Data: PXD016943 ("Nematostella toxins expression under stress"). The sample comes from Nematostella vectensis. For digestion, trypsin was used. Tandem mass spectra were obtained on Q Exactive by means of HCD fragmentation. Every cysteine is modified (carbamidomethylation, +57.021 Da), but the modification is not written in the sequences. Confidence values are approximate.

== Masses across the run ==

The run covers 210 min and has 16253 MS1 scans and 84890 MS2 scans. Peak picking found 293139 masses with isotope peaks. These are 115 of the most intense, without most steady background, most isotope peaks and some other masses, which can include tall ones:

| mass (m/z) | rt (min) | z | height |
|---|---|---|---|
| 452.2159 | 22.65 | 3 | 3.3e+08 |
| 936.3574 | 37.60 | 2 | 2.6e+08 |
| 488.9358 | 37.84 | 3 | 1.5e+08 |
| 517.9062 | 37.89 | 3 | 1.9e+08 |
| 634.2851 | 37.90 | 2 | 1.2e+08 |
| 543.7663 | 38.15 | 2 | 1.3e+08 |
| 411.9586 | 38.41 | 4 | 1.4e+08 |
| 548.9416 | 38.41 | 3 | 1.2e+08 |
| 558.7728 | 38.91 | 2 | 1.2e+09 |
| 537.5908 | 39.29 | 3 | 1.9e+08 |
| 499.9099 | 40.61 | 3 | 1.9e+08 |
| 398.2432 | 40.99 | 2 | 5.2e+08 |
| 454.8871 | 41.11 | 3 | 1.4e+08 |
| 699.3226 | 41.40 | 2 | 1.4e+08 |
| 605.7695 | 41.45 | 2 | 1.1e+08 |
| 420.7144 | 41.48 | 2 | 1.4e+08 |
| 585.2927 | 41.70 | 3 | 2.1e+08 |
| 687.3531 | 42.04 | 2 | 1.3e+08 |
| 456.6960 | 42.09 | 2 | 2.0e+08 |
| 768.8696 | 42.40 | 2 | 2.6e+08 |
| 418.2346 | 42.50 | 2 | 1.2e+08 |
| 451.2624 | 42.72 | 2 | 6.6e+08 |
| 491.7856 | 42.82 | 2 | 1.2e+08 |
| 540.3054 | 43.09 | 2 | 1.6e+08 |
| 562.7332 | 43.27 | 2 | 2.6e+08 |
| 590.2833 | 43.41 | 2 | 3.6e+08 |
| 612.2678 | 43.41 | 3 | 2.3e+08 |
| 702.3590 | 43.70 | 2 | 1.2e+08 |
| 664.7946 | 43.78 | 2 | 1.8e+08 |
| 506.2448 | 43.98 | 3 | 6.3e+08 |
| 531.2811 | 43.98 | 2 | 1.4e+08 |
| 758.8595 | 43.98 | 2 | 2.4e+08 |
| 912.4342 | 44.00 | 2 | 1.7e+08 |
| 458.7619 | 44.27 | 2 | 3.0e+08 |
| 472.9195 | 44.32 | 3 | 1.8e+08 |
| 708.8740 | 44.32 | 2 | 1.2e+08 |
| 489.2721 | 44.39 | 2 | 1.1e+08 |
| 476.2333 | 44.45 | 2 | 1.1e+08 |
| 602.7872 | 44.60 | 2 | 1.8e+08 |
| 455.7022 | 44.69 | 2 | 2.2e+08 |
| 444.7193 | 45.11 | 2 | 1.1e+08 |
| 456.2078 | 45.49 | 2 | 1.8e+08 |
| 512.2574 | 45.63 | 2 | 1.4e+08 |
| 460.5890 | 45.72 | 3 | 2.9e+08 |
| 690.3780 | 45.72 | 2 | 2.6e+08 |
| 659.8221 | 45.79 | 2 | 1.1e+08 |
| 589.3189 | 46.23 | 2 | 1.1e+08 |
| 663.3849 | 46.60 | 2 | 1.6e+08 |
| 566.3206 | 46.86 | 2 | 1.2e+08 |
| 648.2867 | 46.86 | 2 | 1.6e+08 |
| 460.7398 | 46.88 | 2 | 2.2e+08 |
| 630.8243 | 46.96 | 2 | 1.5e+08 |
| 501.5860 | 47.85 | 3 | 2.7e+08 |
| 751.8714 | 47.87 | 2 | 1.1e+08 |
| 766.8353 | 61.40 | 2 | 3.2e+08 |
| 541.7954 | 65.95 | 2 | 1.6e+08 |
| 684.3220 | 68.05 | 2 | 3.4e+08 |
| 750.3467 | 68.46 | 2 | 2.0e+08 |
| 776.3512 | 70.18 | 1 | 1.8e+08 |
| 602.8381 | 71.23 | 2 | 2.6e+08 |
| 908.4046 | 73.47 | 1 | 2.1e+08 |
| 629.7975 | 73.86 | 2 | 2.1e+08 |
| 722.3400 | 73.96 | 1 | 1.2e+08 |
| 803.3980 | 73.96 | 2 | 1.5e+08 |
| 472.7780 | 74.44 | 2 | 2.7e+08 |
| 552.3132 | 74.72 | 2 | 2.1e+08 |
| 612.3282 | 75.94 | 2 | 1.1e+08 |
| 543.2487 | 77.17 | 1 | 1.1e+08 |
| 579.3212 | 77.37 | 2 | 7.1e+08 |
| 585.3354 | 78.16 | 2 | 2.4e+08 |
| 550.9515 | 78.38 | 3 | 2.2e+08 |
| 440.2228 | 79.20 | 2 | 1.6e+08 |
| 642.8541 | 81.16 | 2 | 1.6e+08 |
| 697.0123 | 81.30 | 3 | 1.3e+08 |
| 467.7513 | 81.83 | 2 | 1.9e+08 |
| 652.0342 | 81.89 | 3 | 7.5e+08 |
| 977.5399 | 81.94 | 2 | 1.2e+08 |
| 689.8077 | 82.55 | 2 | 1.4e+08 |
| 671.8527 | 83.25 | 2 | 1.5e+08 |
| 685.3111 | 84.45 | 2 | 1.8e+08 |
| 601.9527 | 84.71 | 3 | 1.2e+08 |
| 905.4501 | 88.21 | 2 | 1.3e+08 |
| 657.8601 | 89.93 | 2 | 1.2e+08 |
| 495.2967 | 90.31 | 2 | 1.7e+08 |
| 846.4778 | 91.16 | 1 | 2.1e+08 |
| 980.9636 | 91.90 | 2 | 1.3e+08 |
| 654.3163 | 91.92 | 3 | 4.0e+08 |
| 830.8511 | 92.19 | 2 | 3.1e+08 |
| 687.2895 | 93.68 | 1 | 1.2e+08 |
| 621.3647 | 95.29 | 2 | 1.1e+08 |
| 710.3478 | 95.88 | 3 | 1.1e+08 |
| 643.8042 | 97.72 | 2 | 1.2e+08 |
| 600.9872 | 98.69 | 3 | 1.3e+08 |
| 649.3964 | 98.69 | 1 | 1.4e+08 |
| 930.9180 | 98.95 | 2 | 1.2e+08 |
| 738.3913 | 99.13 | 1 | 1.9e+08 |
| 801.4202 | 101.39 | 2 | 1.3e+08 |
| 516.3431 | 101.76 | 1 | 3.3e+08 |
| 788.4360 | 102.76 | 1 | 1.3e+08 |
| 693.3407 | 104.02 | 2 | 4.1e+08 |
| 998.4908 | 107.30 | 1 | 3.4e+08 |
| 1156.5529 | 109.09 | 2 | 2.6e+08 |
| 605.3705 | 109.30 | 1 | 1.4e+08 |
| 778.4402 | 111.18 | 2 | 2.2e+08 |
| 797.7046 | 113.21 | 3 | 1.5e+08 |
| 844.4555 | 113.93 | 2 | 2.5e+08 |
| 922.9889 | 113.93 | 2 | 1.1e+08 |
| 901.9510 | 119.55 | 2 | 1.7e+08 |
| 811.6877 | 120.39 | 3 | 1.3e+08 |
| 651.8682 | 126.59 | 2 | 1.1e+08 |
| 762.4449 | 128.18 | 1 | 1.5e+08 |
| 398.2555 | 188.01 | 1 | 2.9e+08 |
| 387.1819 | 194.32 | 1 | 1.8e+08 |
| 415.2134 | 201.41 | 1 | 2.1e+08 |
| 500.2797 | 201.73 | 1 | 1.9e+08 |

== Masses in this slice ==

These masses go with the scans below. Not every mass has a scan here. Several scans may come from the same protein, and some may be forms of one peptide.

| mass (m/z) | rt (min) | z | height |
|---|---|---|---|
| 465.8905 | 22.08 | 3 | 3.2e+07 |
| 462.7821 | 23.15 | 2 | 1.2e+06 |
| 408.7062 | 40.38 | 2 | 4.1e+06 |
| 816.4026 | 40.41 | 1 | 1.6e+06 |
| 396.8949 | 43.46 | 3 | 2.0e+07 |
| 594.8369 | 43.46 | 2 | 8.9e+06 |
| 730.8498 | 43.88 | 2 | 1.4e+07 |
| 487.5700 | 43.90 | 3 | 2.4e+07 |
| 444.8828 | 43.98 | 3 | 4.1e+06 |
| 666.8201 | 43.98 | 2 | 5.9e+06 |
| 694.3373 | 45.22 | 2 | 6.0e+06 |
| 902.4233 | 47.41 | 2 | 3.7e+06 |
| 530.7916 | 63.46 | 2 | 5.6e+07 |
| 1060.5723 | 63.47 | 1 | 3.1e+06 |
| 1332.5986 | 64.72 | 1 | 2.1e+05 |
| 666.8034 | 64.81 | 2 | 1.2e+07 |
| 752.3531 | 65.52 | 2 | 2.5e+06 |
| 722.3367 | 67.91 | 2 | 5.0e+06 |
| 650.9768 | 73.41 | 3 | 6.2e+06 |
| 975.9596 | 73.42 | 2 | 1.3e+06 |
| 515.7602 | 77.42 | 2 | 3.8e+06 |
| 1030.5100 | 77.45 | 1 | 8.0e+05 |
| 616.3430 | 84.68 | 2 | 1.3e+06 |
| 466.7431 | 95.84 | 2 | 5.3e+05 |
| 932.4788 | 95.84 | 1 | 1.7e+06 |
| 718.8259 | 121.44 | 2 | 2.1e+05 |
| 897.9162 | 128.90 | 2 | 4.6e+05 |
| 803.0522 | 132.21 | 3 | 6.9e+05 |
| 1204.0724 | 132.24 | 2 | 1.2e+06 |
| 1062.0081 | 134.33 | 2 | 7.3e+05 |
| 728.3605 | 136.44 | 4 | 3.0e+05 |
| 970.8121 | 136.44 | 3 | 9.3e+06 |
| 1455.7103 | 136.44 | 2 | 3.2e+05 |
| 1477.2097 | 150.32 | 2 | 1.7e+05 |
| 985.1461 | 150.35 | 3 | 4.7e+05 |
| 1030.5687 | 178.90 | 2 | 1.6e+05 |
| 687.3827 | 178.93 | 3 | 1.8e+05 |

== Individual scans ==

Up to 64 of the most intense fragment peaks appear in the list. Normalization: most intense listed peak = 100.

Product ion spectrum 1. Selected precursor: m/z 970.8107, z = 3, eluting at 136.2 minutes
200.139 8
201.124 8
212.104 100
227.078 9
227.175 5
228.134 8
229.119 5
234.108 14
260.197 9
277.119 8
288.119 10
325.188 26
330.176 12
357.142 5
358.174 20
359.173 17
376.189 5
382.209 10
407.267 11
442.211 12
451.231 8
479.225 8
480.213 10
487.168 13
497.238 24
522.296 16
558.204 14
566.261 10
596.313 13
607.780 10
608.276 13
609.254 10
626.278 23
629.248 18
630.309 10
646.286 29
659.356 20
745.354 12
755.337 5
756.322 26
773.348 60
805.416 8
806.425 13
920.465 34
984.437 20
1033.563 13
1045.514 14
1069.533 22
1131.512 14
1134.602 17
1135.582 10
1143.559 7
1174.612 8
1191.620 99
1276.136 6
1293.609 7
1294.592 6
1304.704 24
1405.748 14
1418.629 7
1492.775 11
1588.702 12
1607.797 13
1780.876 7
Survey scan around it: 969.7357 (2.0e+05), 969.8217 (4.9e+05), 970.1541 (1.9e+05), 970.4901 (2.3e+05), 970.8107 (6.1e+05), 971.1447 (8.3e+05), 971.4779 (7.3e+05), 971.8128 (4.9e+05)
Sequence: PNLGDEFPNFTADSTIGTINFHDFIK
Confidence in the match: almost certain, 99%
From: Thioredoxin domain-containing protein (NEMVEDRAFT_v1g234225, A7RMT9)
Annotation:
* 200.14 = int. NL-CO
* 212.10 = b2
* 228.13 = int. NL
* 260.20 = y2
* 277.12 = int. EF
* 288.12 = int. TAD
* 325.19 = b3
* 330.18 = y5²⁺
* 359.17 = int. FPN
* 376.19 = int. DFI
* 382.21 = b4
* 407.27 = y3
* 479.23 = b5-H2O
* 480.21 = b5-NH3
* 497.24 = b5
* 522.30 = y4
* 596.31 = y10²⁺
* 608.28 = b6-H2O
* 609.25 = b6-NH3
* 626.28 = b6
* 646.29 = int. PNFTAD
* 659.36 = y5
* 745.35 = a7
* 755.34 = b7-H2O
* 756.32 = b7-NH3
* 773.35 = b7
* 806.43 = y6
* 920.47 = y7
* 984.44 = b9
* 1033.56 = y8
* 1069.53 = y19²⁺
* 1131.51 = b10
* 1134.60 = y9
* 1191.62 = y10
* 1293.61 = y23²⁺
* 1304.70 = y11
* 1405.75 = y12
* 1418.63 = b13
* 1492.78 = y13
* 1588.70 = b15-H2O
* 1607.80 = y14

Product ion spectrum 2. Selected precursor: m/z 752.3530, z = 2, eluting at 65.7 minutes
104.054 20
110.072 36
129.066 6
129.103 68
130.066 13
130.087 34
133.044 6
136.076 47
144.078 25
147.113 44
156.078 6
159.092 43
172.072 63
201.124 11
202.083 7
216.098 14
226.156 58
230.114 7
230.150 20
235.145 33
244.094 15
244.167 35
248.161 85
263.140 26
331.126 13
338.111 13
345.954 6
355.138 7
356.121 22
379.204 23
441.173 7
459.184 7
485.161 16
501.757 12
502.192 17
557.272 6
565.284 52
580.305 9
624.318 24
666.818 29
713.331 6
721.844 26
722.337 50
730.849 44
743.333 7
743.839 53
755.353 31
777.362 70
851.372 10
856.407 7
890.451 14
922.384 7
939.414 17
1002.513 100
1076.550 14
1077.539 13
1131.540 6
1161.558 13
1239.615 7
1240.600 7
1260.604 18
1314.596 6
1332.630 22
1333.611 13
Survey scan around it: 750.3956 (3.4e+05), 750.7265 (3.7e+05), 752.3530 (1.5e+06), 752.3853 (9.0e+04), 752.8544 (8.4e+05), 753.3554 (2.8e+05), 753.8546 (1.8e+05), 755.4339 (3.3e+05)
Sequence: [Carbamyl]-QSNEPKPDWMTK
Confidence in the match: highly likely, 85%
From: Uncharacterized protein (NEMVEDRAFT_v1g233305, A7SK16)
Annotation:
* 104.05 = M immonium
* 129.10 = y1-H2O
* 130.09 = y1-NH3
* 144.08 = a1
* 147.11 = y1
* 159.09 = W immonium
* 172.07 = b1
* 202.08 = int. SN
* 216.10 = int. NE-CO
* 226.16 = int. PK
* 230.15 = y2-H2O
* 244.09 = int. NE
* 248.16 = y2
* 331.13 = int. SNE
* 355.14 = b3-H2O
* 356.12 = b3-NH3
* 379.20 = y3
* 485.16 = b4-NH3
* 501.76 = y8²⁺
* 502.19 = b4
* 557.27 = y9-H2O²⁺
* 565.28 = y4
* 624.32 = int. PKPDW
* 666.82 = y11²⁺
* 743.84 = prec-NH3²⁺
* 755.35 = int. PKPDWM
* 777.36 = y6
* 939.41 = b8
* 1002.51 = y8
* 1332.63 = y11

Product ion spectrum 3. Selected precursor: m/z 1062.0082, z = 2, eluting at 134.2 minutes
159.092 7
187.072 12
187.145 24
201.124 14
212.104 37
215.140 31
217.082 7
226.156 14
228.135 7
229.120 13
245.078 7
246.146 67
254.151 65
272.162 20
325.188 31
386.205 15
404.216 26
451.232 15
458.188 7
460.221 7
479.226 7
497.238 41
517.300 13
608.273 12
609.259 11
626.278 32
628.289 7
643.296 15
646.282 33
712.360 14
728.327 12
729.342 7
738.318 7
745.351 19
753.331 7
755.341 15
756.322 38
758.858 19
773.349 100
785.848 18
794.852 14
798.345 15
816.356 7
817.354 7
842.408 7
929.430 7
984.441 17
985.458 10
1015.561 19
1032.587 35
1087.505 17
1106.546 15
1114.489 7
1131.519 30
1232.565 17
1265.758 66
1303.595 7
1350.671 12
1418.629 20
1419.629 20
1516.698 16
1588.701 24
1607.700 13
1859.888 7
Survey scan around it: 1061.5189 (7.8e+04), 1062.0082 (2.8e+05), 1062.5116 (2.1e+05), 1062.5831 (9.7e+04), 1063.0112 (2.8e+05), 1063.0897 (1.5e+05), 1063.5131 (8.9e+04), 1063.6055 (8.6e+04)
Against scan 1, this peptide measures about 787.41 Da lighter. The peaks in common include scan 1's b2, b3, b5, b6, b7, b9, b10 and b13. Moved by the same mass: that scan's y10 to 404.22 (y4 here), y11 to 517.30 (y5 here).
Sequence: PNLGDEFPNFTADSTIGTIN
Confidence in the match: almost certain, 99%
From: Thioredoxin domain-containing protein (NEMVEDRAFT_v1g234225, A7RMT9)
Annotation:
* 187.07 = int. AD
* 187.15 = int. TI-CO
* 212.10 = b2
* 215.14 = int. TI
* 217.08 = int. DE-CO
* 228.14 = y2-H2O
* 229.12 = y2-NH3
* 245.08 = int. DE
* 246.15 = y2
* 254.15 = int. TIG-H2O
* 272.16 = int. TIG
* 325.19 = b3
* 386.21 = y4-H2O
* 404.22 = y4
* 460.22 = int. PNFT
* 479.23 = b5-H2O
* 497.24 = b5
* 517.30 = y5
* 608.27 = b6-H2O
* 609.26 = b6-NH3
* 626.28 = b6
* 646.28 = int. PNFTAD
* 745.35 = a7
* 755.34 = b7-H2O
* 756.32 = b7-NH3
* 773.35 = b7
* 984.44 = b9
* 1114.49 = b10-NH3
* 1131.52 = b10
* 1232.57 = b11
* 1303.60 = b12
* 1350.67 = y13
* 1418.63 = b13
* 1419.63 = b13 isotope
* 1588.70 = b15-H2O

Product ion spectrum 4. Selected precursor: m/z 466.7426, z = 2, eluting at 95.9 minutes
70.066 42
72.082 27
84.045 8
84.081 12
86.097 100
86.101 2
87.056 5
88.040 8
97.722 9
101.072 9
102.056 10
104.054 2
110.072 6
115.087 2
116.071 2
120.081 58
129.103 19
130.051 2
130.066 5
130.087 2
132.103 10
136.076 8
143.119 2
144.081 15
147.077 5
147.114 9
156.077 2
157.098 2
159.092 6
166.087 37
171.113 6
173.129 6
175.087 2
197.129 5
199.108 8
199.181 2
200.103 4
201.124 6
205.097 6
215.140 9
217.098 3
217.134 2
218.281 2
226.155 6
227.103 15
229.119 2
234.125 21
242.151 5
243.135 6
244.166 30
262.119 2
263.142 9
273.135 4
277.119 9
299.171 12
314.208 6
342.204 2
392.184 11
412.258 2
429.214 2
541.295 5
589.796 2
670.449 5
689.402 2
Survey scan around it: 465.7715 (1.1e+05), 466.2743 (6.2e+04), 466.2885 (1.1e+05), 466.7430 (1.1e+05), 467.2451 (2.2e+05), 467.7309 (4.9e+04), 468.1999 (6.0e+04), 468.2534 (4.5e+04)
Sequence: VAQLEPEF
Confidence in the match: highly likely, 90%
From: Thioredoxin domain-containing protein (NEMVEDRAFT_v1g234225, A7RMT9)
Annotation:
* 70.07 = P immonium
* 72.08 = V immonium
* 84.05 = E-H2O immonium
* 86.10 = L/I immonium
* 101.07 = Q immonium
* 102.06 = E immonium
* 120.08 = F immonium
* 143.12 = a2
* 166.09 = y1
* 171.11 = b2
* 199.11 = int. EP-CO
* 200.10 = int. AQ
* 215.14 = int. LE-CO
* 227.10 = int. EP
* 242.15 = int. QL
* 243.14 = int. LE
* 277.12 = y2-H2O
* 299.17 = b3
* 392.18 = y3
* 412.26 = b4
* 541.30 = b5

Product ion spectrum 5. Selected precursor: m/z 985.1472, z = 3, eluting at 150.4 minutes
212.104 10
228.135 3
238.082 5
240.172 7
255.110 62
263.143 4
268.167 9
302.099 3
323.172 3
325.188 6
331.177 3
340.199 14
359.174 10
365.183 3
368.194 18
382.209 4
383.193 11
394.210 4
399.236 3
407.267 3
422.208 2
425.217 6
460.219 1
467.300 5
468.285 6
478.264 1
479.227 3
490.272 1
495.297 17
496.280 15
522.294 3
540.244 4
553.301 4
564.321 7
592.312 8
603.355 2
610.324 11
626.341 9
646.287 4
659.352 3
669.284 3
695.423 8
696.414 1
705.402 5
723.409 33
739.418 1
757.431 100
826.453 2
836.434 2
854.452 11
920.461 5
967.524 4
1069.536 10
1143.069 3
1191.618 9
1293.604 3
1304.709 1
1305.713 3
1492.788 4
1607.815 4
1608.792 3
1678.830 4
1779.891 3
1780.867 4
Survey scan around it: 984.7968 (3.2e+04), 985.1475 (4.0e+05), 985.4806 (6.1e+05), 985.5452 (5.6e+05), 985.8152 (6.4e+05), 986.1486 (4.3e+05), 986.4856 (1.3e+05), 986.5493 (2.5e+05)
Relative to scan 1, this peptide measures about 43.01 Da heavier. Recurring here: scan 1's y5, y7, y10, y11, y13, y14, y19²⁺ and y23²⁺. Shifted by that mass: that scan's b2 to 255.11, b3 to 368.19, b4 to 425.22, b5 to 540.24, b6 to 669.28.
Sequence: [Carbamyl]-PNLGDEFPNFTADSTIGTINFHDFIK
Confidence in the match: highly likely, 85%
From: Thioredoxin domain-containing protein (NEMVEDRAFT_v1g234225, A7RMT9)
Annotation:
* 238.08 = b2-NH3
* 255.11 = b2
* 302.10 = int. GDE
* 340.20 = a3
* 359.17 = int. FPN
* 368.19 = b3
* 407.27 = y3
* 425.22 = b4
* 460.22 = int. PNFT
* 522.29 = y4
* 540.24 = b5
* 646.29 = int. PNFTAD
* 659.35 = y5
* 669.28 = b6
* 920.46 = y7
* 1069.54 = y19²⁺
* 1143.07 = y20²⁺
* 1191.62 = y10
* 1293.60 = y23²⁺
* 1304.71 = y11
* 1492.79 = y13
* 1607.82 = y14
* 1678.83 = y15
* 1779.89 = y16

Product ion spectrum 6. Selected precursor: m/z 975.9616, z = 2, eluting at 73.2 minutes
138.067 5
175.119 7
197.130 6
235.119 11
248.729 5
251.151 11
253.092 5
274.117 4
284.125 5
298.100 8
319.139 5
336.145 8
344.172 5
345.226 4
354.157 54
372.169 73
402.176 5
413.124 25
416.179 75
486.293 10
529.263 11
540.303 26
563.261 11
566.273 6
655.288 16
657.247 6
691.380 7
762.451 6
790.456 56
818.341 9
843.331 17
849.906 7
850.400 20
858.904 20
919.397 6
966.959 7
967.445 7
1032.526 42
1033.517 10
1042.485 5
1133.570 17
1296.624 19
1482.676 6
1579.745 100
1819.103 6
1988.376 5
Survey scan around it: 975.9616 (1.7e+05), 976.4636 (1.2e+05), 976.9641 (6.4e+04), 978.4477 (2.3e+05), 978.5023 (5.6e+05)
Sequence: FSHPADYTPVCTTELGR
Confidence in the match: almost certain, 99%
From: Thioredoxin domain-containing protein (NEMVEDRAFT_v1g234225, A7RMT9)
Annotation:
* 175.12 = y1
* 197.13 = int. PV
* 235.12 = int. HP
* 284.13 = int. PAD
* 344.17 = a3
* 345.23 = y3
* 354.16 = b3-H2O
* 372.17 = b3
* 655.29 = b6
* 818.34 = b7
* 849.91 = y15-H2O²⁺
* 850.40 = y15-NH3²⁺
* 858.90 = y15²⁺
* 919.40 = b8
* 966.96 = prec-H2O²⁺
* 967.45 = prec-NH3²⁺
* 1032.53 = y9
* 1133.57 = y10
* 1296.62 = y11
* 1482.68 = y13
* 1579.75 = y14

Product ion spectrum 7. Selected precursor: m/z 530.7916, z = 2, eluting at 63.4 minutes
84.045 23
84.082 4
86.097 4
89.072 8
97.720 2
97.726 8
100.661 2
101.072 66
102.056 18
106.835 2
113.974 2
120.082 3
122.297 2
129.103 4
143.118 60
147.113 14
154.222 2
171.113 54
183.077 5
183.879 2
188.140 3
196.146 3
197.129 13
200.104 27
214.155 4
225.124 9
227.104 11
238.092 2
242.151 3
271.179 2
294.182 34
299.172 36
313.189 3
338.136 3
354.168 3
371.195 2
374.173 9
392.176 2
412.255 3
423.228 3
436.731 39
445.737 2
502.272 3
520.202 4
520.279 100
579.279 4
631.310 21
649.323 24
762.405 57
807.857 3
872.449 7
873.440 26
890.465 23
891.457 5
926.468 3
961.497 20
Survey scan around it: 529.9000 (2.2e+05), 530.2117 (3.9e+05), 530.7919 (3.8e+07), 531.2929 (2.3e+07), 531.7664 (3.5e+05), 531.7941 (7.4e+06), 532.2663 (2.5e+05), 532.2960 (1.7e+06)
Relative to scan 4, this peptide measures about 128.10 Da heavier. The peaks in common include that scan's b2, b3 and b4. Shifted by that mass: that scan's y1 to 294.18 (y2 here), y3 to 520.28 (y4 here).
Sequence: VAQLEPEFK
Confidence in the match: almost certain, 99%
From: Thioredoxin domain-containing protein (NEMVEDRAFT_v1g234225, A7RMT9)
Annotation:
* 84.05 = E-H2O immonium
* 84.08 = K-NH3 immonium
* 86.10 = L/I immonium
* 101.07 = Q immonium
* 102.06 = E immonium
* 120.08 = F immonium
* 129.10 = y1-H2O
* 143.12 = a2
* 147.11 = y1
* 171.11 = b2
* 200.10 = int. AQ
* 214.16 = int. QL-CO
* 227.10 = int. EP
* 242.15 = int. QL
* 271.18 = a3
* 294.18 = y2
* 299.17 = b3
* 313.19 = int. AQL
* 371.20 = int. QLE
* 374.17 = int. PEF
* 412.26 = b4
* 423.23 = y3
* 436.73 = y7-H2O²⁺
* 445.74 = y7²⁺
* 502.27 = y4-H2O
* 520.28 = y4
* 631.31 = y5-H2O
* 649.32 = y5
* 762.41 = y6
* 872.45 = y7-H2O
* 873.44 = y7-NH3
* 890.47 = y7
* 961.50 = y8

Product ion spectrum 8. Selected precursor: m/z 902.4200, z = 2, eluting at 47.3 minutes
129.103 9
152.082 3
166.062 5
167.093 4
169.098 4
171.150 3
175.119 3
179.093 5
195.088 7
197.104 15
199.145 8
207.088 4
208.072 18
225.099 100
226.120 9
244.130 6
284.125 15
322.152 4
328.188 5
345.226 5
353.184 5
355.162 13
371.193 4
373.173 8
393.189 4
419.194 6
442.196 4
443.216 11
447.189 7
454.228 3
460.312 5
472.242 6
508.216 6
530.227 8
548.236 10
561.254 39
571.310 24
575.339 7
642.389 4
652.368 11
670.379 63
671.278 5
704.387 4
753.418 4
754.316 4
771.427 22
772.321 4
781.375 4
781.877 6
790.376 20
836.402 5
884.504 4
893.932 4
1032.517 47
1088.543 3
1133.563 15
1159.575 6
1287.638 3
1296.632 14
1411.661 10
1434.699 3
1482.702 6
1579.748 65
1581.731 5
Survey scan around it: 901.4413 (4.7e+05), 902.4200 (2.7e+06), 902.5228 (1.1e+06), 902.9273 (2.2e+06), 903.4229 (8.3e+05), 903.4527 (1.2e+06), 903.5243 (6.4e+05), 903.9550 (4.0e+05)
Relative to scan 6, this peptide measures about 147.08 Da lighter. The peaks in common include that scan's y1, y3, y9, y10, y11, y13 and y14. Moved by the same mass: scan 6's b6 to 508.22 (b5 here), b8 to 772.32 (b7 here).
Sequence: SHPADYTPVCTTELGR
Confidence in the match: highly likely, 90%
From: Thioredoxin domain-containing protein (NEMVEDRAFT_v1g234225, A7RMT9)
Annotation:
* 169.10 = int. PA
* 175.12 = y1
* 197.10 = a2
* 207.09 = b2-H2O
* 225.10 = b2
* 284.13 = int. PAD
* 322.15 = b3
* 345.23 = y3
* 393.19 = b4
* 447.19 = int. PADY
* 508.22 = b5
* 548.24 = int. PADYT
* 671.28 = b6
* 754.32 = b7-H2O
* 772.32 = b7
* 781.38 = y14-H2O²⁺
* 781.88 = y14-H2O²⁺ isotope
* 790.38 = y14²⁺
* 836.40 = y7
* 1032.52 = y9
* 1133.56 = y10
* 1296.63 = y11
* 1411.66 = y12
* 1482.70 = y13
* 1579.75 = y14

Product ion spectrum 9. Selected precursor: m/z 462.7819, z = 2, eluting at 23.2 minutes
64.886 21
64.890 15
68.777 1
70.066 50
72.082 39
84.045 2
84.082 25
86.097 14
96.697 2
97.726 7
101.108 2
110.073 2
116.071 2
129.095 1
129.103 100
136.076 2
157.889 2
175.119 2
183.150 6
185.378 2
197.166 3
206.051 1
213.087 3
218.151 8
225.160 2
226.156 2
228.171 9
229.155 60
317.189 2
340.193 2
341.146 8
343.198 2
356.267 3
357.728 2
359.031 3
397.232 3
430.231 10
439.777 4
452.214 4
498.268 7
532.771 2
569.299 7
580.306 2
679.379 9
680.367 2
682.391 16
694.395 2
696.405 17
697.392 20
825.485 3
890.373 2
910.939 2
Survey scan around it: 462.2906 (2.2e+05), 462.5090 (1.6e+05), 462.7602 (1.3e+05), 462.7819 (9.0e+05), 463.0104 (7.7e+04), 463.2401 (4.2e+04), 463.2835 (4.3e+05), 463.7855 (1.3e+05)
Sequence: VKKPENPL
Confidence in the match: almost certain, 99%
From: Uncharacterized protein (NEMVEDRAFT_v1g233305, A7SK16)
Annotation:
* 70.07 = P immonium
* 72.08 = V immonium
* 84.05 = E-H2O immonium
* 84.08 = K-NH3 immonium
* 86.10 = L/I immonium
* 101.11 = K immonium
* 226.16 = int. KP
* 228.17 = b2
* 229.16 = y2
* 340.19 = b6-NH3²⁺
* 341.15 = int. PEN
* 343.20 = y3
* 356.27 = b3
* 397.23 = b7²⁺
* 569.30 = y5
* 679.38 = b6-NH3
* 680.37 = y6-NH3
* 696.41 = b6
* 697.39 = y6
* 825.49 = y7

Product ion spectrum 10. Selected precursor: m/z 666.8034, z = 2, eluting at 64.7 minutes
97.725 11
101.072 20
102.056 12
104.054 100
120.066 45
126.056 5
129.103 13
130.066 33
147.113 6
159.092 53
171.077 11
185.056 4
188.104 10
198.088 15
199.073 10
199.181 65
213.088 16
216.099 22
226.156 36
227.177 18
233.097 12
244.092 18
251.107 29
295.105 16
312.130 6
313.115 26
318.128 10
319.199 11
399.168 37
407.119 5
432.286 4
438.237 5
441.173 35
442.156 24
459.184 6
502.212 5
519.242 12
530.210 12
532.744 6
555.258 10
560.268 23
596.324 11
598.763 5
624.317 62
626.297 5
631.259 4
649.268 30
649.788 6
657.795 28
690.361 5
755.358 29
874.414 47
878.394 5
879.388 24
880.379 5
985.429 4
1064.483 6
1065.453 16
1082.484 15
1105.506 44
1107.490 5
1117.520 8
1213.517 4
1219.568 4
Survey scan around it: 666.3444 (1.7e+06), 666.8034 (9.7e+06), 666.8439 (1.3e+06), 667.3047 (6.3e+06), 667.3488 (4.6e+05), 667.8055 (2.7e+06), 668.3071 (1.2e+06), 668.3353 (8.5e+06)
Sequence: QSNEPKPDWMT
Confidence in the match: almost certain, 99%
From: Uncharacterized protein (NEMVEDRAFT_v1g233305, A7SK16)
Annotation:
* 101.07 = a1
* 102.06 = y1-H2O
* 104.05 = M immonium
* 120.07 = y1
* 159.09 = W immonium
* 188.10 = a2
* 198.09 = b2-H2O
* 199.07 = b2-NH3
* 213.09 = int. PD
* 216.10 = b2
* 226.16 = int. PK
* 233.10 = y2-H2O
* 244.09 = int. NE
* 251.11 = y2
* 312.13 = b3-H2O
* 313.12 = b3-NH3
* 318.13 = int. WM
* 399.17 = int. PDW
* 438.24 = int. PKPD
* 441.17 = b4-H2O
* 442.16 = b4-NH3
* 459.18 = b4
* 530.21 = int. PDWM
* 532.74 = b9-H2O²⁺
* 598.76 = b10-NH3²⁺
* 624.32 = int. PKPDW
* 631.26 = y5-H2O
* 649.27 = y5
* 657.80 = prec-H2O²⁺
* 755.36 = int. PKPDWM
* 874.41 = y7
* 878.39 = b8-H2O
* 879.39 = b8-NH3
* 1064.48 = b9-H2O
* 1082.48 = b9

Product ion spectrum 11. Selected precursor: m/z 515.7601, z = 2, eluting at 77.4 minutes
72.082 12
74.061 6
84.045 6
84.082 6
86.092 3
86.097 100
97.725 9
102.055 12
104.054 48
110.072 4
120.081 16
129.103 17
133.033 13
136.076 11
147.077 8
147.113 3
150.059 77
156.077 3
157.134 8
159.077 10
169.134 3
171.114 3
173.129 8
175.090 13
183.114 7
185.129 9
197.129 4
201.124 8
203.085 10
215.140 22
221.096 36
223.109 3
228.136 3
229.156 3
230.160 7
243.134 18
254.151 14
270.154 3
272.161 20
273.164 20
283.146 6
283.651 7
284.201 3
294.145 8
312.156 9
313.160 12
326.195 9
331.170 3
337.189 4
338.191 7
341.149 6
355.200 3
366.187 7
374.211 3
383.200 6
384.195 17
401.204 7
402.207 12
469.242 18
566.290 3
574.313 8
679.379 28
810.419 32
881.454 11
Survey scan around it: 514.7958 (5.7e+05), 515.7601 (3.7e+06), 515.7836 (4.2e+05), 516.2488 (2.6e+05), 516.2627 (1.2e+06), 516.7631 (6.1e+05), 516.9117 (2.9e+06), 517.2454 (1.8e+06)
Sequence: KPENPLMAM
Confidence in the match: almost certain, 99%
From: Uncharacterized protein (NEMVEDRAFT_v1g233305, A7SK16)
Annotation:
* 84.05 = E-H2O immonium
* 84.08 = K-NH3 immonium
* 86.10 = L/I immonium
* 102.06 = E immonium
* 104.05 = M immonium
* 150.06 = y1
* 203.09 = y2-H2O
* 221.10 = y2
* 283.65 = b5²⁺
* 337.19 = b3-H2O
* 341.15 = int. PEN
* 355.20 = b3
* 469.24 = b4
* 566.29 = b5
* 679.38 = b6
* 810.42 = b7
* 881.45 = b8

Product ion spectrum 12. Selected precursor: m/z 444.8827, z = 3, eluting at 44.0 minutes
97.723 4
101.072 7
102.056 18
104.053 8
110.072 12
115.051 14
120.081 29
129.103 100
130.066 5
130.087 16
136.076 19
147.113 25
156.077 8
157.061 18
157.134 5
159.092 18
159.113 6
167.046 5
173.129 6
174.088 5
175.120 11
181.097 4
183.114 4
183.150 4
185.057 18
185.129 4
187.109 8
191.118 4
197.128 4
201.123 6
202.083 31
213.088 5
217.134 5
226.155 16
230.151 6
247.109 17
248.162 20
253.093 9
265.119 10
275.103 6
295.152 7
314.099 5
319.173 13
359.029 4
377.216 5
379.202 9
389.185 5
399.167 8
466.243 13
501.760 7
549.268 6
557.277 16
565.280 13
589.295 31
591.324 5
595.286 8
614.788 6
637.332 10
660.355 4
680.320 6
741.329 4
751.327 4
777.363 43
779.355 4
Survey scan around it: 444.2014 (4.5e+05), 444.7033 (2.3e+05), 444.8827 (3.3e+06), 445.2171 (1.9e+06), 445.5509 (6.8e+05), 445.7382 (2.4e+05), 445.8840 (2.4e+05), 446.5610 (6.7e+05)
Relative to scan 2, this peptide measures about 171.07 Da lighter. Shared peaks include that scan's y1, y2, y3, y4, y6 and y8²⁺.
Sequence: SNEPKPDWMTK
Confidence in the match: almost certain, 99%
From: Uncharacterized protein (NEMVEDRAFT_v1g233305, A7SK16)
Annotation:
* 102.06 = E immonium
* 104.05 = M immonium
* 129.10 = y1-H2O
* 130.09 = y1-NH3
* 147.11 = y1
* 159.09 = W immonium
* 174.09 = a2
* 181.10 = y3-H2O²⁺
* 185.06 = b2-NH3
* 202.08 = b2
* 230.15 = y2-H2O
* 248.16 = y2
* 314.10 = b3-NH3
* 379.20 = y3
* 389.19 = y6²⁺
* 399.17 = int. PDW
* 501.76 = y8²⁺
* 557.28 = y9-H2O²⁺
* 565.28 = y4
* 614.79 = y10-NH3²⁺
* 751.33 = b7-NH3
* 777.36 = y6

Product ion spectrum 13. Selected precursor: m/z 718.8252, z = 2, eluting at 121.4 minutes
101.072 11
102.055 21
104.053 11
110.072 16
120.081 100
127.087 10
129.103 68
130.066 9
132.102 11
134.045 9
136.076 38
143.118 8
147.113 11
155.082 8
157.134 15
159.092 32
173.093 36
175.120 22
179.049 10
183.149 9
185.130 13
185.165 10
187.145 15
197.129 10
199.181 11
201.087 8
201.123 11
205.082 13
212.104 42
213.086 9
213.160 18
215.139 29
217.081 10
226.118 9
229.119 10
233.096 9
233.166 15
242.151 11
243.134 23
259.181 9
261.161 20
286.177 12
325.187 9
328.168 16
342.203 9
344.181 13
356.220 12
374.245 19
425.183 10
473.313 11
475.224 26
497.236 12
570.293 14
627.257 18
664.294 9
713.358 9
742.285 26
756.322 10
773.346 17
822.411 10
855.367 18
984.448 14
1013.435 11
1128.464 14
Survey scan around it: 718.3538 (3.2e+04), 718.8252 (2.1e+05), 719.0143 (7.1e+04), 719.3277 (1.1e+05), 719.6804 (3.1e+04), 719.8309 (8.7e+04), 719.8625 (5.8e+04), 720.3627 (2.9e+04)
Compared with scan 3, the neutral mass is about 686.37 Da lighter. The peaks in common include that scan's b2, b3, b5, b7 and b9. Shifted by that mass: scan 3's y13 to 664.29 (y6 here).
Sequence: PNLGDEFPNFTAD
Confidence in the match: almost certain, 99%
From: Thioredoxin domain-containing protein (NEMVEDRAFT_v1g234225, A7RMT9)
Annotation:
* 102.06 = E immonium
* 120.08 = F immonium
* 134.05 = y1
* 205.08 = y2
* 212.10 = b2
* 325.19 = b3
* 497.24 = b5
* 664.29 = y6
* 756.32 = b7-NH3
* 773.35 = b7
* 984.45 = b9

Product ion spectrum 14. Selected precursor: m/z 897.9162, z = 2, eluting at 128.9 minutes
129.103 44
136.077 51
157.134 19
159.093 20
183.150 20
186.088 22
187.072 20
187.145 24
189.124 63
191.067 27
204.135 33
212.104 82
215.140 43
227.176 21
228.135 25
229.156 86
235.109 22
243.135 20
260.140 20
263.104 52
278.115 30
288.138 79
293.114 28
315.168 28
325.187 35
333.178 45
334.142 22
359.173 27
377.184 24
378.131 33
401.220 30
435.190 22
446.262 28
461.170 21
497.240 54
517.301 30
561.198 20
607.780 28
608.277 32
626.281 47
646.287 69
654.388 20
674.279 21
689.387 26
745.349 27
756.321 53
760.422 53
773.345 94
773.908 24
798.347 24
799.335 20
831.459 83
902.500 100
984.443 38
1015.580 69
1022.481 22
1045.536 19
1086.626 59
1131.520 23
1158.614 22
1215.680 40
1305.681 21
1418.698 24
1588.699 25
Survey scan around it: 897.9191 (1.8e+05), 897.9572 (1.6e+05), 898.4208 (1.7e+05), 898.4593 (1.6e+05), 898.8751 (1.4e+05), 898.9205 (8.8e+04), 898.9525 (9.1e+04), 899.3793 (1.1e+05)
Compared with scan 3, the neutral mass is about 328.18 Da lighter. Recurring here: scan 3's b2, b3, b5, b6, b7, b9 and b10. Shifted by that mass: that scan's y13 to 1022.48 (y10 here).
Sequence: PNLGDEFPNFTADSTIG
Confidence in the match: almost certain, 99%
From: Thioredoxin domain-containing protein (NEMVEDRAFT_v1g234225, A7RMT9)
Annotation:
* 189.12 = y2
* 212.10 = b2
* 325.19 = b3
* 359.17 = int. FPN
* 435.19 = int. FTAD
* 497.24 = b5
* 608.28 = b6-H2O
* 626.28 = b6
* 646.29 = int. PNFTAD
* 745.35 = a7
* 756.32 = b7-NH3
* 773.35 = b7
* 984.44 = b9
* 1022.48 = y10
* 1131.52 = b10
* 1588.70 = b15-H2O

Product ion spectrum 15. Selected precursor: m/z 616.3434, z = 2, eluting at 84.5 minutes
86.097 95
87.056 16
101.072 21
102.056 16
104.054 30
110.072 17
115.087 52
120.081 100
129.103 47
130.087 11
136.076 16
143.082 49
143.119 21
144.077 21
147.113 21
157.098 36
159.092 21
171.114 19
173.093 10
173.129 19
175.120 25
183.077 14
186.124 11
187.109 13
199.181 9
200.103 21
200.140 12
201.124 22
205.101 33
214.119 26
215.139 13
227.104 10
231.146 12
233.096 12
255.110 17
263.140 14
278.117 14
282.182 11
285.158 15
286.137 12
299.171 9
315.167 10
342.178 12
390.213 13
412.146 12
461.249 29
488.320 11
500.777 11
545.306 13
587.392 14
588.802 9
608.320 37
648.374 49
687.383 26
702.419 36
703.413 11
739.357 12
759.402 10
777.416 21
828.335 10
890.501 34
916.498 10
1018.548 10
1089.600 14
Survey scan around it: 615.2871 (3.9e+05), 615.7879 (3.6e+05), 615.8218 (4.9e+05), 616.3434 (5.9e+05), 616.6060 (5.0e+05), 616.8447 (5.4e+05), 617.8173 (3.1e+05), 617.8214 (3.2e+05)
Sequence: [Carbamyl]-VAQLEPEFKK
Confidence in the match: highly likely, 85%
From: Thioredoxin domain-containing protein (NEMVEDRAFT_v1g234225, A7RMT9)
Annotation:
* 86.10 = L/I immonium
* 101.07 = Q immonium
* 102.06 = E immonium
* 115.09 = a1
* 120.08 = F immonium
* 129.10 = y1-H2O
* 130.09 = y1-NH3
* 143.08 = b1
* 147.11 = y1
* 186.12 = a2
* 214.12 = b2
* 342.18 = b3
* 500.78 = y8-H2O²⁺
* 545.31 = y9²⁺
* 648.37 = y5
* 759.40 = y6-H2O
* 777.42 = y6
* 890.50 = y7
* 1089.60 = y9

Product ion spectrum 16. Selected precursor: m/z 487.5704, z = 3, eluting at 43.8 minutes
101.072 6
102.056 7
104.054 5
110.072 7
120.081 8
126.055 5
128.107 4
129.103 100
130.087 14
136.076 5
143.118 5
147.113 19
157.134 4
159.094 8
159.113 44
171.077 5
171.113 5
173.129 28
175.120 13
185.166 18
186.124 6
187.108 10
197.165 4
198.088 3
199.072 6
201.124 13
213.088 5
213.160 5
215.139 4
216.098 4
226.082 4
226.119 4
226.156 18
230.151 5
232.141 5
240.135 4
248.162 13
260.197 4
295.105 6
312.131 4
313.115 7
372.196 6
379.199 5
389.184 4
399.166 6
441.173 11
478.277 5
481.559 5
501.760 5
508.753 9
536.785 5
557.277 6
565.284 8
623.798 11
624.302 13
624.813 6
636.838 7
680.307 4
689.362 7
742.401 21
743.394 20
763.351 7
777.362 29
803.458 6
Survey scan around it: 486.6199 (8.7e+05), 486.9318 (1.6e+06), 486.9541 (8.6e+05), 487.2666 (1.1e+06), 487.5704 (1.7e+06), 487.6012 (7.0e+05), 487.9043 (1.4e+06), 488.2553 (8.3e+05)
Against scan 2, this peptide measures about 43.00 Da lighter. The peaks in common include scan 2's y1, y2, y3, y4, y6 and y8²⁺.
Sequence: QSNEPKPDWMTK
Confidence in the match: almost certain, 99%
From: Uncharacterized protein (NEMVEDRAFT_v1g233305, A7SK16)
Annotation:
* 101.07 = a1
* 102.06 = E immonium
* 104.05 = M immonium
* 129.10 = y1-H2O
* 130.09 = y1-NH3
* 147.11 = y1
* 159.09 = W immonium
* 198.09 = b2-H2O
* 199.07 = b2-NH3
* 216.10 = b2
* 230.15 = y2-H2O
* 248.16 = y2
* 312.13 = b3-H2O
* 313.12 = b3-NH3
* 379.20 = y3
* 389.18 = y6²⁺
* 399.17 = int. PDW
* 441.17 = b4-H2O
* 481.56 = prec-H2O³⁺
* 501.76 = y8²⁺
* 557.28 = y9-H2O²⁺
* 565.28 = y4
* 680.31 = y5
* 777.36 = y6

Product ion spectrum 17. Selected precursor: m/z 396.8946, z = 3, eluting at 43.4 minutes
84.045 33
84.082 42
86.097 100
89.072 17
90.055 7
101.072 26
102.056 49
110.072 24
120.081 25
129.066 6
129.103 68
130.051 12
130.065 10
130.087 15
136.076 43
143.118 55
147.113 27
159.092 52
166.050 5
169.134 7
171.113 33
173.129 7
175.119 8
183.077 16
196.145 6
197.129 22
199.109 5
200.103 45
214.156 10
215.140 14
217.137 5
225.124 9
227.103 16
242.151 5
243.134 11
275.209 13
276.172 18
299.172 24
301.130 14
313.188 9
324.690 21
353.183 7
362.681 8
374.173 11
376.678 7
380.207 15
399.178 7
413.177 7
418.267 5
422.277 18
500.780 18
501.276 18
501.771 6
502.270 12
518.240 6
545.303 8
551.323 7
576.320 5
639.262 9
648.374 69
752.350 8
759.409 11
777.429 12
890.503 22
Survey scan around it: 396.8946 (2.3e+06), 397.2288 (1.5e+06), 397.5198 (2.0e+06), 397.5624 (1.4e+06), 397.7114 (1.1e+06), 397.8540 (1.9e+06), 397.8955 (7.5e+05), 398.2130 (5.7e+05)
Against scan 15, this peptide measures about 43.01 Da lighter. Recurring here: that scan's y1, y5, y7 and y9²⁺. Shifted by that mass: that scan's b2 to 171.11, b3 to 299.17.
Sequence: VAQLEPEFKK
Confidence in the match: almost certain, 99%
From: Thioredoxin domain-containing protein (NEMVEDRAFT_v1g234225, A7RMT9)
Annotation:
* 84.05 = E-H2O immonium
* 84.08 = K-NH3 immonium
* 86.10 = L/I immonium
* 101.07 = Q immonium
* 102.06 = E immonium
* 120.08 = F immonium
* 129.10 = y1-H2O
* 130.09 = y1-NH3
* 143.12 = a2
* 147.11 = y1
* 171.11 = b2
* 199.11 = int. EP-CO
* 200.10 = int. AQ
* 214.16 = int. QL-CO
* 215.14 = int. LE-CO
* 225.12 = int. LE-H2O
* 227.10 = int. EP
* 242.15 = int. QL
* 243.13 = int. LE
* 275.21 = y2
* 276.17 = int. FK
* 299.17 = b3
* 313.19 = int. AQL
* 324.69 = y5²⁺
* 374.17 = int. PEF
* 380.21 = y6-H2O²⁺
* 422.28 = y3
* 500.78 = y8-H2O²⁺
* 502.27 = int. PEFK
* 545.30 = y9²⁺
* 551.32 = y4
* 648.37 = y5
* 759.41 = y6-H2O
* 890.50 = y7

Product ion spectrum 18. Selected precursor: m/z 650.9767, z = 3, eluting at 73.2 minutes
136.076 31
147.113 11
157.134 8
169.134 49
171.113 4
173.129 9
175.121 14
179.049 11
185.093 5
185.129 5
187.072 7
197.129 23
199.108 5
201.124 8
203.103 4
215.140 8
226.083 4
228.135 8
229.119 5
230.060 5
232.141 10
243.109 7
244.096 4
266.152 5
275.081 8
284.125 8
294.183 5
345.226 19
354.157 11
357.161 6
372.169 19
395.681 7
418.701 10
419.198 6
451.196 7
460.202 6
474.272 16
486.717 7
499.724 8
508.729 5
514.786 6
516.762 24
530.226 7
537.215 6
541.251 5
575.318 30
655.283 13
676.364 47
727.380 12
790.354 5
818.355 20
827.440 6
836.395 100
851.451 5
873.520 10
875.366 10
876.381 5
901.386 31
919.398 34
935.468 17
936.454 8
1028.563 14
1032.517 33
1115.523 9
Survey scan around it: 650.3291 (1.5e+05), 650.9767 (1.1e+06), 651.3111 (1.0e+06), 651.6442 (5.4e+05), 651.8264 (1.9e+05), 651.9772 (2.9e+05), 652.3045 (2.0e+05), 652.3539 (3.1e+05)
The same neutral mass as scan 6, at another charge and at about the same time. Recurring here: scan 6's b3, b6, b7, b8, y1, y3 and y9.
Sequence: FSHPADYTPVCTTELGR
Confidence in the match: almost certain, 99%
From: Thioredoxin domain-containing protein (NEMVEDRAFT_v1g234225, A7RMT9)
Annotation:
* 136.08 = Y immonium
* 169.13 = int. PV-CO
* 171.11 = int. LG
* 175.12 = y1
* 185.09 = int. TT-H2O
* 187.07 = int. AD
* 197.13 = int. PV
* 199.11 = int. TP
* 203.10 = int. TT
* 232.14 = y2
* 284.13 = int. PAD
* 345.23 = y3
* 354.16 = b3-H2O
* 357.16 = int. PVC
* 372.17 = b3
* 418.70 = y7²⁺
* 451.20 = b8-H2O²⁺
* 460.20 = b8²⁺
* 474.27 = y4
* 499.72 = b9-H2O²⁺
* 508.73 = b9²⁺
* 516.76 = y9²⁺
* 575.32 = y5
* 655.28 = b6
* 676.36 = y6
* 790.35 = a7
* 818.36 = b7
* 836.40 = y7
* 901.39 = b8-H2O
* 919.40 = b8
* 935.47 = y8
* 1032.52 = y9
* 1115.52 = b10

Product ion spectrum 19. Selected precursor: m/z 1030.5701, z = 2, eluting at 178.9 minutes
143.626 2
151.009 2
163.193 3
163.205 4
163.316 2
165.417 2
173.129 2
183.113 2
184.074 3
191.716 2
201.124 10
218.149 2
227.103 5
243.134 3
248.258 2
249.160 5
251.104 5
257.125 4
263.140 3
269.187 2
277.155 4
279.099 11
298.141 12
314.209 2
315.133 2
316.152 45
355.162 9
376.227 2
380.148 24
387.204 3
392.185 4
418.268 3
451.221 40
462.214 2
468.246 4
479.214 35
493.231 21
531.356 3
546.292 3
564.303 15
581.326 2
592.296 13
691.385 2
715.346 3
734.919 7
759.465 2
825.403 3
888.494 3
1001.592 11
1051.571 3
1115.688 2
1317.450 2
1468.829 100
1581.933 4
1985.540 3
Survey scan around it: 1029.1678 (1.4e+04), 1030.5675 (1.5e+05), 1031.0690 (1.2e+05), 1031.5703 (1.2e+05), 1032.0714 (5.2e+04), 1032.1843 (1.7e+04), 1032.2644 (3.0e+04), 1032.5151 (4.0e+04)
Sequence: VTDYIPEQIIEDLLSLAK
Confidence in the match: almost certain, 99%
From: Transient receptor potential cation channel subfamily M member 2 (NEMVEDRAFT_v1g205845, A7S2N1)
Annotation:
* 173.13 = a2
* 183.11 = b2-H2O
* 201.12 = b2
* 218.15 = y2
* 227.10 = int. PE
* 243.13 = int. IE
* 249.16 = int. YI-CO
* 251.10 = int. DY-CO
* 277.16 = int. YI
* 279.10 = int. DY
* 298.14 = b3-H2O
* 314.21 = y3-NH3
* 316.15 = b3
* 355.16 = int. PEQ
* 380.15 = int. TDY
* 392.19 = int. DYI
* 418.27 = y4
* 451.22 = a4
* 468.25 = int. IPEQ
* 479.21 = b4
* 493.23 = int. TDYI
* 531.36 = y5
* 564.30 = a5
* 592.30 = b5
* 734.92 = y13²⁺
* 759.47 = y7
* 1001.59 = y9
* 1468.83 = y13
* 1581.93 = y14

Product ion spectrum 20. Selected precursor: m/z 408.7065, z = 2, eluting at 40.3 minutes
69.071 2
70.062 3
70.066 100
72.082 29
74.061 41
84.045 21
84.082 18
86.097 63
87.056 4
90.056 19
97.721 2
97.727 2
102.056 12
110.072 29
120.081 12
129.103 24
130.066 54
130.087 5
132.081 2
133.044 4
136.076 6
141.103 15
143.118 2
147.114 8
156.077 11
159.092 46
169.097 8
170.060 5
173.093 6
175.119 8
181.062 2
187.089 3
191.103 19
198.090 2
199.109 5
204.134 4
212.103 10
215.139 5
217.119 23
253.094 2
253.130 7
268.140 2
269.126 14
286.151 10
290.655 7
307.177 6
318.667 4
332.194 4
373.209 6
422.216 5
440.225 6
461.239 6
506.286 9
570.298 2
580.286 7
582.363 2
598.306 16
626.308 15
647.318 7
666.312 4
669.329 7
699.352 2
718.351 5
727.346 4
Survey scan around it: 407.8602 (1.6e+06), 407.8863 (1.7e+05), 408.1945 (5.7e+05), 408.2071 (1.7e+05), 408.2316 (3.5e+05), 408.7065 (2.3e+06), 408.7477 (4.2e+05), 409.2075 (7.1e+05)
Sequence: ERPGWTA
Confidence in the match: highly likely, 85%
From: Uncharacterized protein (NEMVEDRAFT_v1g233305, A7SK16)
Annotation:
* 70.07 = P immonium
* 74.06 = T immonium
* 84.05 = E-H2O immonium
* 90.06 = y1
* 102.06 = a1
* 159.09 = W immonium
* 173.09 = y2-H2O
* 191.10 = y2
* 212.10 = b4-NH3²⁺
* 268.14 = b2-H2O
* 269.13 = b2-NH3
* 286.15 = b2
* 422.22 = b4-H2O
* 440.23 = b4
* 598.31 = a5
* 626.31 = b5
* 727.35 = b6

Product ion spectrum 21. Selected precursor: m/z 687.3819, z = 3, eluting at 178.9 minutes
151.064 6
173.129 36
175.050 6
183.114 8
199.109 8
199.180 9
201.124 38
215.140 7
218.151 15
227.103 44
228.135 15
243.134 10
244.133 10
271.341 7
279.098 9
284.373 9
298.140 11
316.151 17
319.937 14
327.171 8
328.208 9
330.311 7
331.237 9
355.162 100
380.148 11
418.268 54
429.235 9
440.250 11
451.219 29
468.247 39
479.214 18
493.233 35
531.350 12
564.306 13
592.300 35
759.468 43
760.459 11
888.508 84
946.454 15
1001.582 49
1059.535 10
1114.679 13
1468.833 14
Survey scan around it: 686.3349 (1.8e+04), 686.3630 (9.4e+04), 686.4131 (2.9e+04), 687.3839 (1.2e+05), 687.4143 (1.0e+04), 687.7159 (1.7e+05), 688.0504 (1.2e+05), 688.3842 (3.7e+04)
Same neutral mass as scan 19, at another charge and at about the same time. The peaks in common include scan 19's b4, b5, y2, y4, y5, y7, y9 and y13.
Sequence: VTDYIPEQIIEDLLSLAK
Confidence in the match: almost certain, 99%
From: Transient receptor potential cation channel subfamily M member 2 (NEMVEDRAFT_v1g205845, A7S2N1)
Annotation:
* 173.13 = a2
* 183.11 = b2-H2O
* 199.11 = int. PE-CO
* 201.12 = b2
* 215.14 = int. IE-CO
* 218.15 = y2
* 227.10 = int. PE
* 243.13 = int. IE
* 279.10 = int. DY
* 298.14 = b3-H2O
* 316.15 = b3
* 331.24 = y3
* 355.16 = int. PEQ
* 380.15 = int. TDY
* 418.27 = y4
* 429.24 = int. DLLS
* 451.22 = a4
* 468.25 = int. IPEQ
* 479.21 = b4
* 493.23 = int. TDYI
* 531.35 = y5
* 564.31 = a5
* 592.30 = b5
* 759.47 = y7
* 888.51 = y8
* 946.45 = b8
* 1001.58 = y9
* 1059.54 = b9
* 1114.68 = y10
* 1468.83 = y13

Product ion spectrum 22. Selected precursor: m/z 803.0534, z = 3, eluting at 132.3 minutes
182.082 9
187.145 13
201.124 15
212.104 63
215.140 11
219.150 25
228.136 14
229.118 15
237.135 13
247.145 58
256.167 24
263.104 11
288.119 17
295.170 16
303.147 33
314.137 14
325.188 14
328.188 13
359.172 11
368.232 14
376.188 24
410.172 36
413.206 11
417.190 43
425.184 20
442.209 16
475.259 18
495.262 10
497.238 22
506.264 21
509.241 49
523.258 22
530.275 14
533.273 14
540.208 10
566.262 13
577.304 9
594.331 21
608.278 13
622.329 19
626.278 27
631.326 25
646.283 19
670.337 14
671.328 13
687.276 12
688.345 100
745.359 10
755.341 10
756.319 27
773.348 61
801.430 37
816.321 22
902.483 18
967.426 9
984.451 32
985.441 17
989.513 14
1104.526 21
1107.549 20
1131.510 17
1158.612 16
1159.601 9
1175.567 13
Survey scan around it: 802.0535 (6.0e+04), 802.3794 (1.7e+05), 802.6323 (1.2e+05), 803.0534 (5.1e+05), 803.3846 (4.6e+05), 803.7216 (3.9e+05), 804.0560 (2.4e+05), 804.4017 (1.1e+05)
Relative to scan 3, this peptide measures about 284.14 Da heavier. The peaks in common include that scan's b2, b3, b5, b6, b7, b9 and b10. Shifted by that mass: scan 3's y2 to 530.28 (y4 here), y4 to 688.35 (y6 here), y5 to 801.43 (y7 here).
Sequence: PNLGDEFPNFTADSTIGTINFH
Confidence in the match: almost certain, 99%
From: Thioredoxin domain-containing protein (NEMVEDRAFT_v1g234225, A7RMT9)
Annotation:
* 187.15 = int. TI-CO
* 212.10 = b2
* 215.14 = int. TI
* 228.14 = int. NL
* 288.12 = int. TAD
* 303.15 = y2
* 325.19 = b3
* 359.17 = int. FPN
* 417.19 = y3
* 495.26 = y9²⁺
* 497.24 = b5
* 530.28 = y4
* 608.28 = b6-H2O
* 626.28 = b6
* 631.33 = y5
* 646.28 = int. PNFTAD
* 670.34 = y6-H2O
* 671.33 = y6-NH3
* 688.35 = y6
* 745.36 = a7
* 755.34 = b7-H2O
* 756.32 = b7-NH3
* 773.35 = b7
* 801.43 = y7
* 902.48 = y8
* 967.43 = b9-NH3
* 984.45 = b9
* 989.51 = y9
* 1104.53 = y10
* 1131.51 = b10
* 1175.57 = y11

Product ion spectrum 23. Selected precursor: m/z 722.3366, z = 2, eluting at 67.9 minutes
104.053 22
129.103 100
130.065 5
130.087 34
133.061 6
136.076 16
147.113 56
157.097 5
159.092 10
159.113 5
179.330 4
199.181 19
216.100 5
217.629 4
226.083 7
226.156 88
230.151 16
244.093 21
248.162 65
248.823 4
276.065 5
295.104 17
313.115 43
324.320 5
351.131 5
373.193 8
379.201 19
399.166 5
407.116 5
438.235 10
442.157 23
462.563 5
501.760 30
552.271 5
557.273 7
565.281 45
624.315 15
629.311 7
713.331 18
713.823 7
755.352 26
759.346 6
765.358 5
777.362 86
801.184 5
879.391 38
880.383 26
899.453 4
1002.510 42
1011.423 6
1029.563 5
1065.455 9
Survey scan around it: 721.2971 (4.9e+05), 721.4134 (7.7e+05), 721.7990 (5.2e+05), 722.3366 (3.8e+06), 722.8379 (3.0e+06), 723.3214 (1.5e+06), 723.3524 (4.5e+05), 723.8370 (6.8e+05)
Against scan 16, the neutral mass is about 17.03 Da lighter. Shared peaks include that scan's y1, y2, y3, y4, y6 and y8²⁺.
Sequence: [Gln->pyro-Glu]-QSNEPKPDWMTK
Confidence in the match: almost certain, 99%
From: Uncharacterized protein (NEMVEDRAFT_v1g233305, A7SK16)
Annotation:
* 104.05 = M immonium
* 129.10 = y1-H2O
* 130.09 = y1-NH3
* 147.11 = y1
* 159.09 = W immonium
* 216.10 = int. NE-CO
* 226.08 = int. NE-H2O
* 226.16 = int. PK
* 230.15 = y2-H2O
* 244.09 = int. NE
* 248.16 = y2
* 295.10 = b3-H2O
* 313.12 = b3
* 379.20 = y3
* 399.17 = int. PDW
* 438.24 = int. PKPD
* 442.16 = b4
* 501.76 = y8²⁺
* 557.27 = y9-H2O²⁺
* 565.28 = y4
* 624.32 = int. PKPDW
* 713.33 = prec-H2O²⁺
* 713.82 = prec-NH3²⁺
* 755.35 = int. PKPDWM
* 759.35 = y6-H2O
* 777.36 = y6
* 879.39 = b8
* 1002.51 = y8
* 1065.46 = b9

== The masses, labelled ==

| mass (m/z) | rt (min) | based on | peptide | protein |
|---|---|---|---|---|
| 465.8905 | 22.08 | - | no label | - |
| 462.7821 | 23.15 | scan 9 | VKKPENPL | Uncharacterized protein (A7SK16) |
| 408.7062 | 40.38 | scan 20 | ERPGWTA | Uncharacterized protein (A7SK16) |
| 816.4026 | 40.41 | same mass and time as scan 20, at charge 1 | ERPGWTA | Uncharacterized protein (A7SK16) |
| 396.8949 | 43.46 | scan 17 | VAQLEPEFKK | Thioredoxin domain-containing protein (A7RMT9) |
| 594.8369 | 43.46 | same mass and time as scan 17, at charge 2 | VAQLEPEFKK | Thioredoxin domain-containing protein (A7RMT9) |
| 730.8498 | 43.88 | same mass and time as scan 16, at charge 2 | QSNEPKPDWMTK | Uncharacterized protein (A7SK16) |
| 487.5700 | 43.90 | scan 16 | QSNEPKPDWMTK | Uncharacterized protein (A7SK16) |
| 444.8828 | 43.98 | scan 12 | SNEPKPDWMTK | Uncharacterized protein (A7SK16) |
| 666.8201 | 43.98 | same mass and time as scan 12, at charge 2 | SNEPKPDWMTK | Uncharacterized protein (A7SK16) |
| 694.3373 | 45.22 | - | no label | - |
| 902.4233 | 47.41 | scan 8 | SHPADYTPVCTTELGR | Thioredoxin domain-containing protein (A7RMT9) |
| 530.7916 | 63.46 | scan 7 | VAQLEPEFK | Thioredoxin domain-containing protein (A7RMT9) |
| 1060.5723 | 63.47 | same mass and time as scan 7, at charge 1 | VAQLEPEFK | Thioredoxin domain-containing protein (A7RMT9) |
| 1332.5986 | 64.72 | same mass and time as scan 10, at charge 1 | QSNEPKPDWMT | Uncharacterized protein (A7SK16) |
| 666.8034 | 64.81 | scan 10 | QSNEPKPDWMT | Uncharacterized protein (A7SK16) |
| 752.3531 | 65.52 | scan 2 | [Carbamyl]-QSNEPKPDWMTK | Uncharacterized protein (A7SK16) |
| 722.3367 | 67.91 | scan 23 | [Gln->pyro-Glu]-QSNEPKPDWMTK | Uncharacterized protein (A7SK16) |
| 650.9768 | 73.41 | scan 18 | FSHPADYTPVCTTELGR | Thioredoxin domain-containing protein (A7RMT9) |
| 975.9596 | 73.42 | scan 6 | FSHPADYTPVCTTELGR | Thioredoxin domain-containing protein (A7RMT9) |
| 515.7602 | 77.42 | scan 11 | KPENPLMAM | Uncharacterized protein (A7SK16) |
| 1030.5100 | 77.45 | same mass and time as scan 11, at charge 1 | KPENPLMAM | Uncharacterized protein (A7SK16) |
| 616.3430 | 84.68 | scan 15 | [Carbamyl]-VAQLEPEFKK | Thioredoxin domain-containing protein (A7RMT9) |
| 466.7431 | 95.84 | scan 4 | VAQLEPEF | Thioredoxin domain-containing protein (A7RMT9) |
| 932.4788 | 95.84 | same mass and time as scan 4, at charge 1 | VAQLEPEF | Thioredoxin domain-containing protein (A7RMT9) |
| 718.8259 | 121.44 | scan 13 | PNLGDEFPNFTAD | Thioredoxin domain-containing protein (A7RMT9) |
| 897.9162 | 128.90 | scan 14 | PNLGDEFPNFTADSTIG | Thioredoxin domain-containing protein (A7RMT9) |
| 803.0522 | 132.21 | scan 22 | PNLGDEFPNFTADSTIGTINFH | Thioredoxin domain-containing protein (A7RMT9) |
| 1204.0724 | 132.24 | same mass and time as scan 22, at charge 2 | PNLGDEFPNFTADSTIGTINFH | Thioredoxin domain-containing protein (A7RMT9) |
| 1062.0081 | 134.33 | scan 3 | PNLGDEFPNFTADSTIGTIN | Thioredoxin domain-containing protein (A7RMT9) |
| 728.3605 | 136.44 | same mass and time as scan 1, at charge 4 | PNLGDEFPNFTADSTIGTINFHDFIK | Thioredoxin domain-containing protein (A7RMT9) |
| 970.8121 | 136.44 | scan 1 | PNLGDEFPNFTADSTIGTINFHDFIK | Thioredoxin domain-containing protein (A7RMT9) |
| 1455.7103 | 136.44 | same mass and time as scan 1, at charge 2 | PNLGDEFPNFTADSTIGTINFHDFIK | Thioredoxin domain-containing protein (A7RMT9) |
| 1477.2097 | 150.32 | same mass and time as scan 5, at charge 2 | [Carbamyl]-PNLGDEFPNFTADSTIGTINFHDFIK | Thioredoxin domain-containing protein (A7RMT9) |
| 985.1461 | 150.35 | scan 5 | [Carbamyl]-PNLGDEFPNFTADSTIGTINFHDFIK | Thioredoxin domain-containing protein (A7RMT9) |
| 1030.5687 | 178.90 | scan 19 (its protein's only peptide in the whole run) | VTDYIPEQIIEDLLSLAK | Transient receptor potential cation channel subfamily M member 2 (A7S2N1) (rests on one peptide) |
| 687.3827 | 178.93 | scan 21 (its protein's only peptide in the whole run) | VTDYIPEQIIEDLLSLAK | Transient receptor potential cation channel subfamily M member 2 (A7S2N1) (rests on one peptide) |

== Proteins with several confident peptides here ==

- Scans 1, 3, 4, 5, 6, 7, 8, 13, 14, 15, 17, 18 and 22: 10 peptides of Thioredoxin domain-containing protein (NEMVEDRAFT_v1g234225, A7RMT9). These scans cover residues 2-27 and 34-60 of its 224 residues.
- Scans 2, 9, 10, 11, 12, 16, 20 and 23: 6 peptides of Uncharacterized protein (NEMVEDRAFT_v1g233305, A7SK16). These scans cover residues 349-371 and 408-414 of its 446 residues.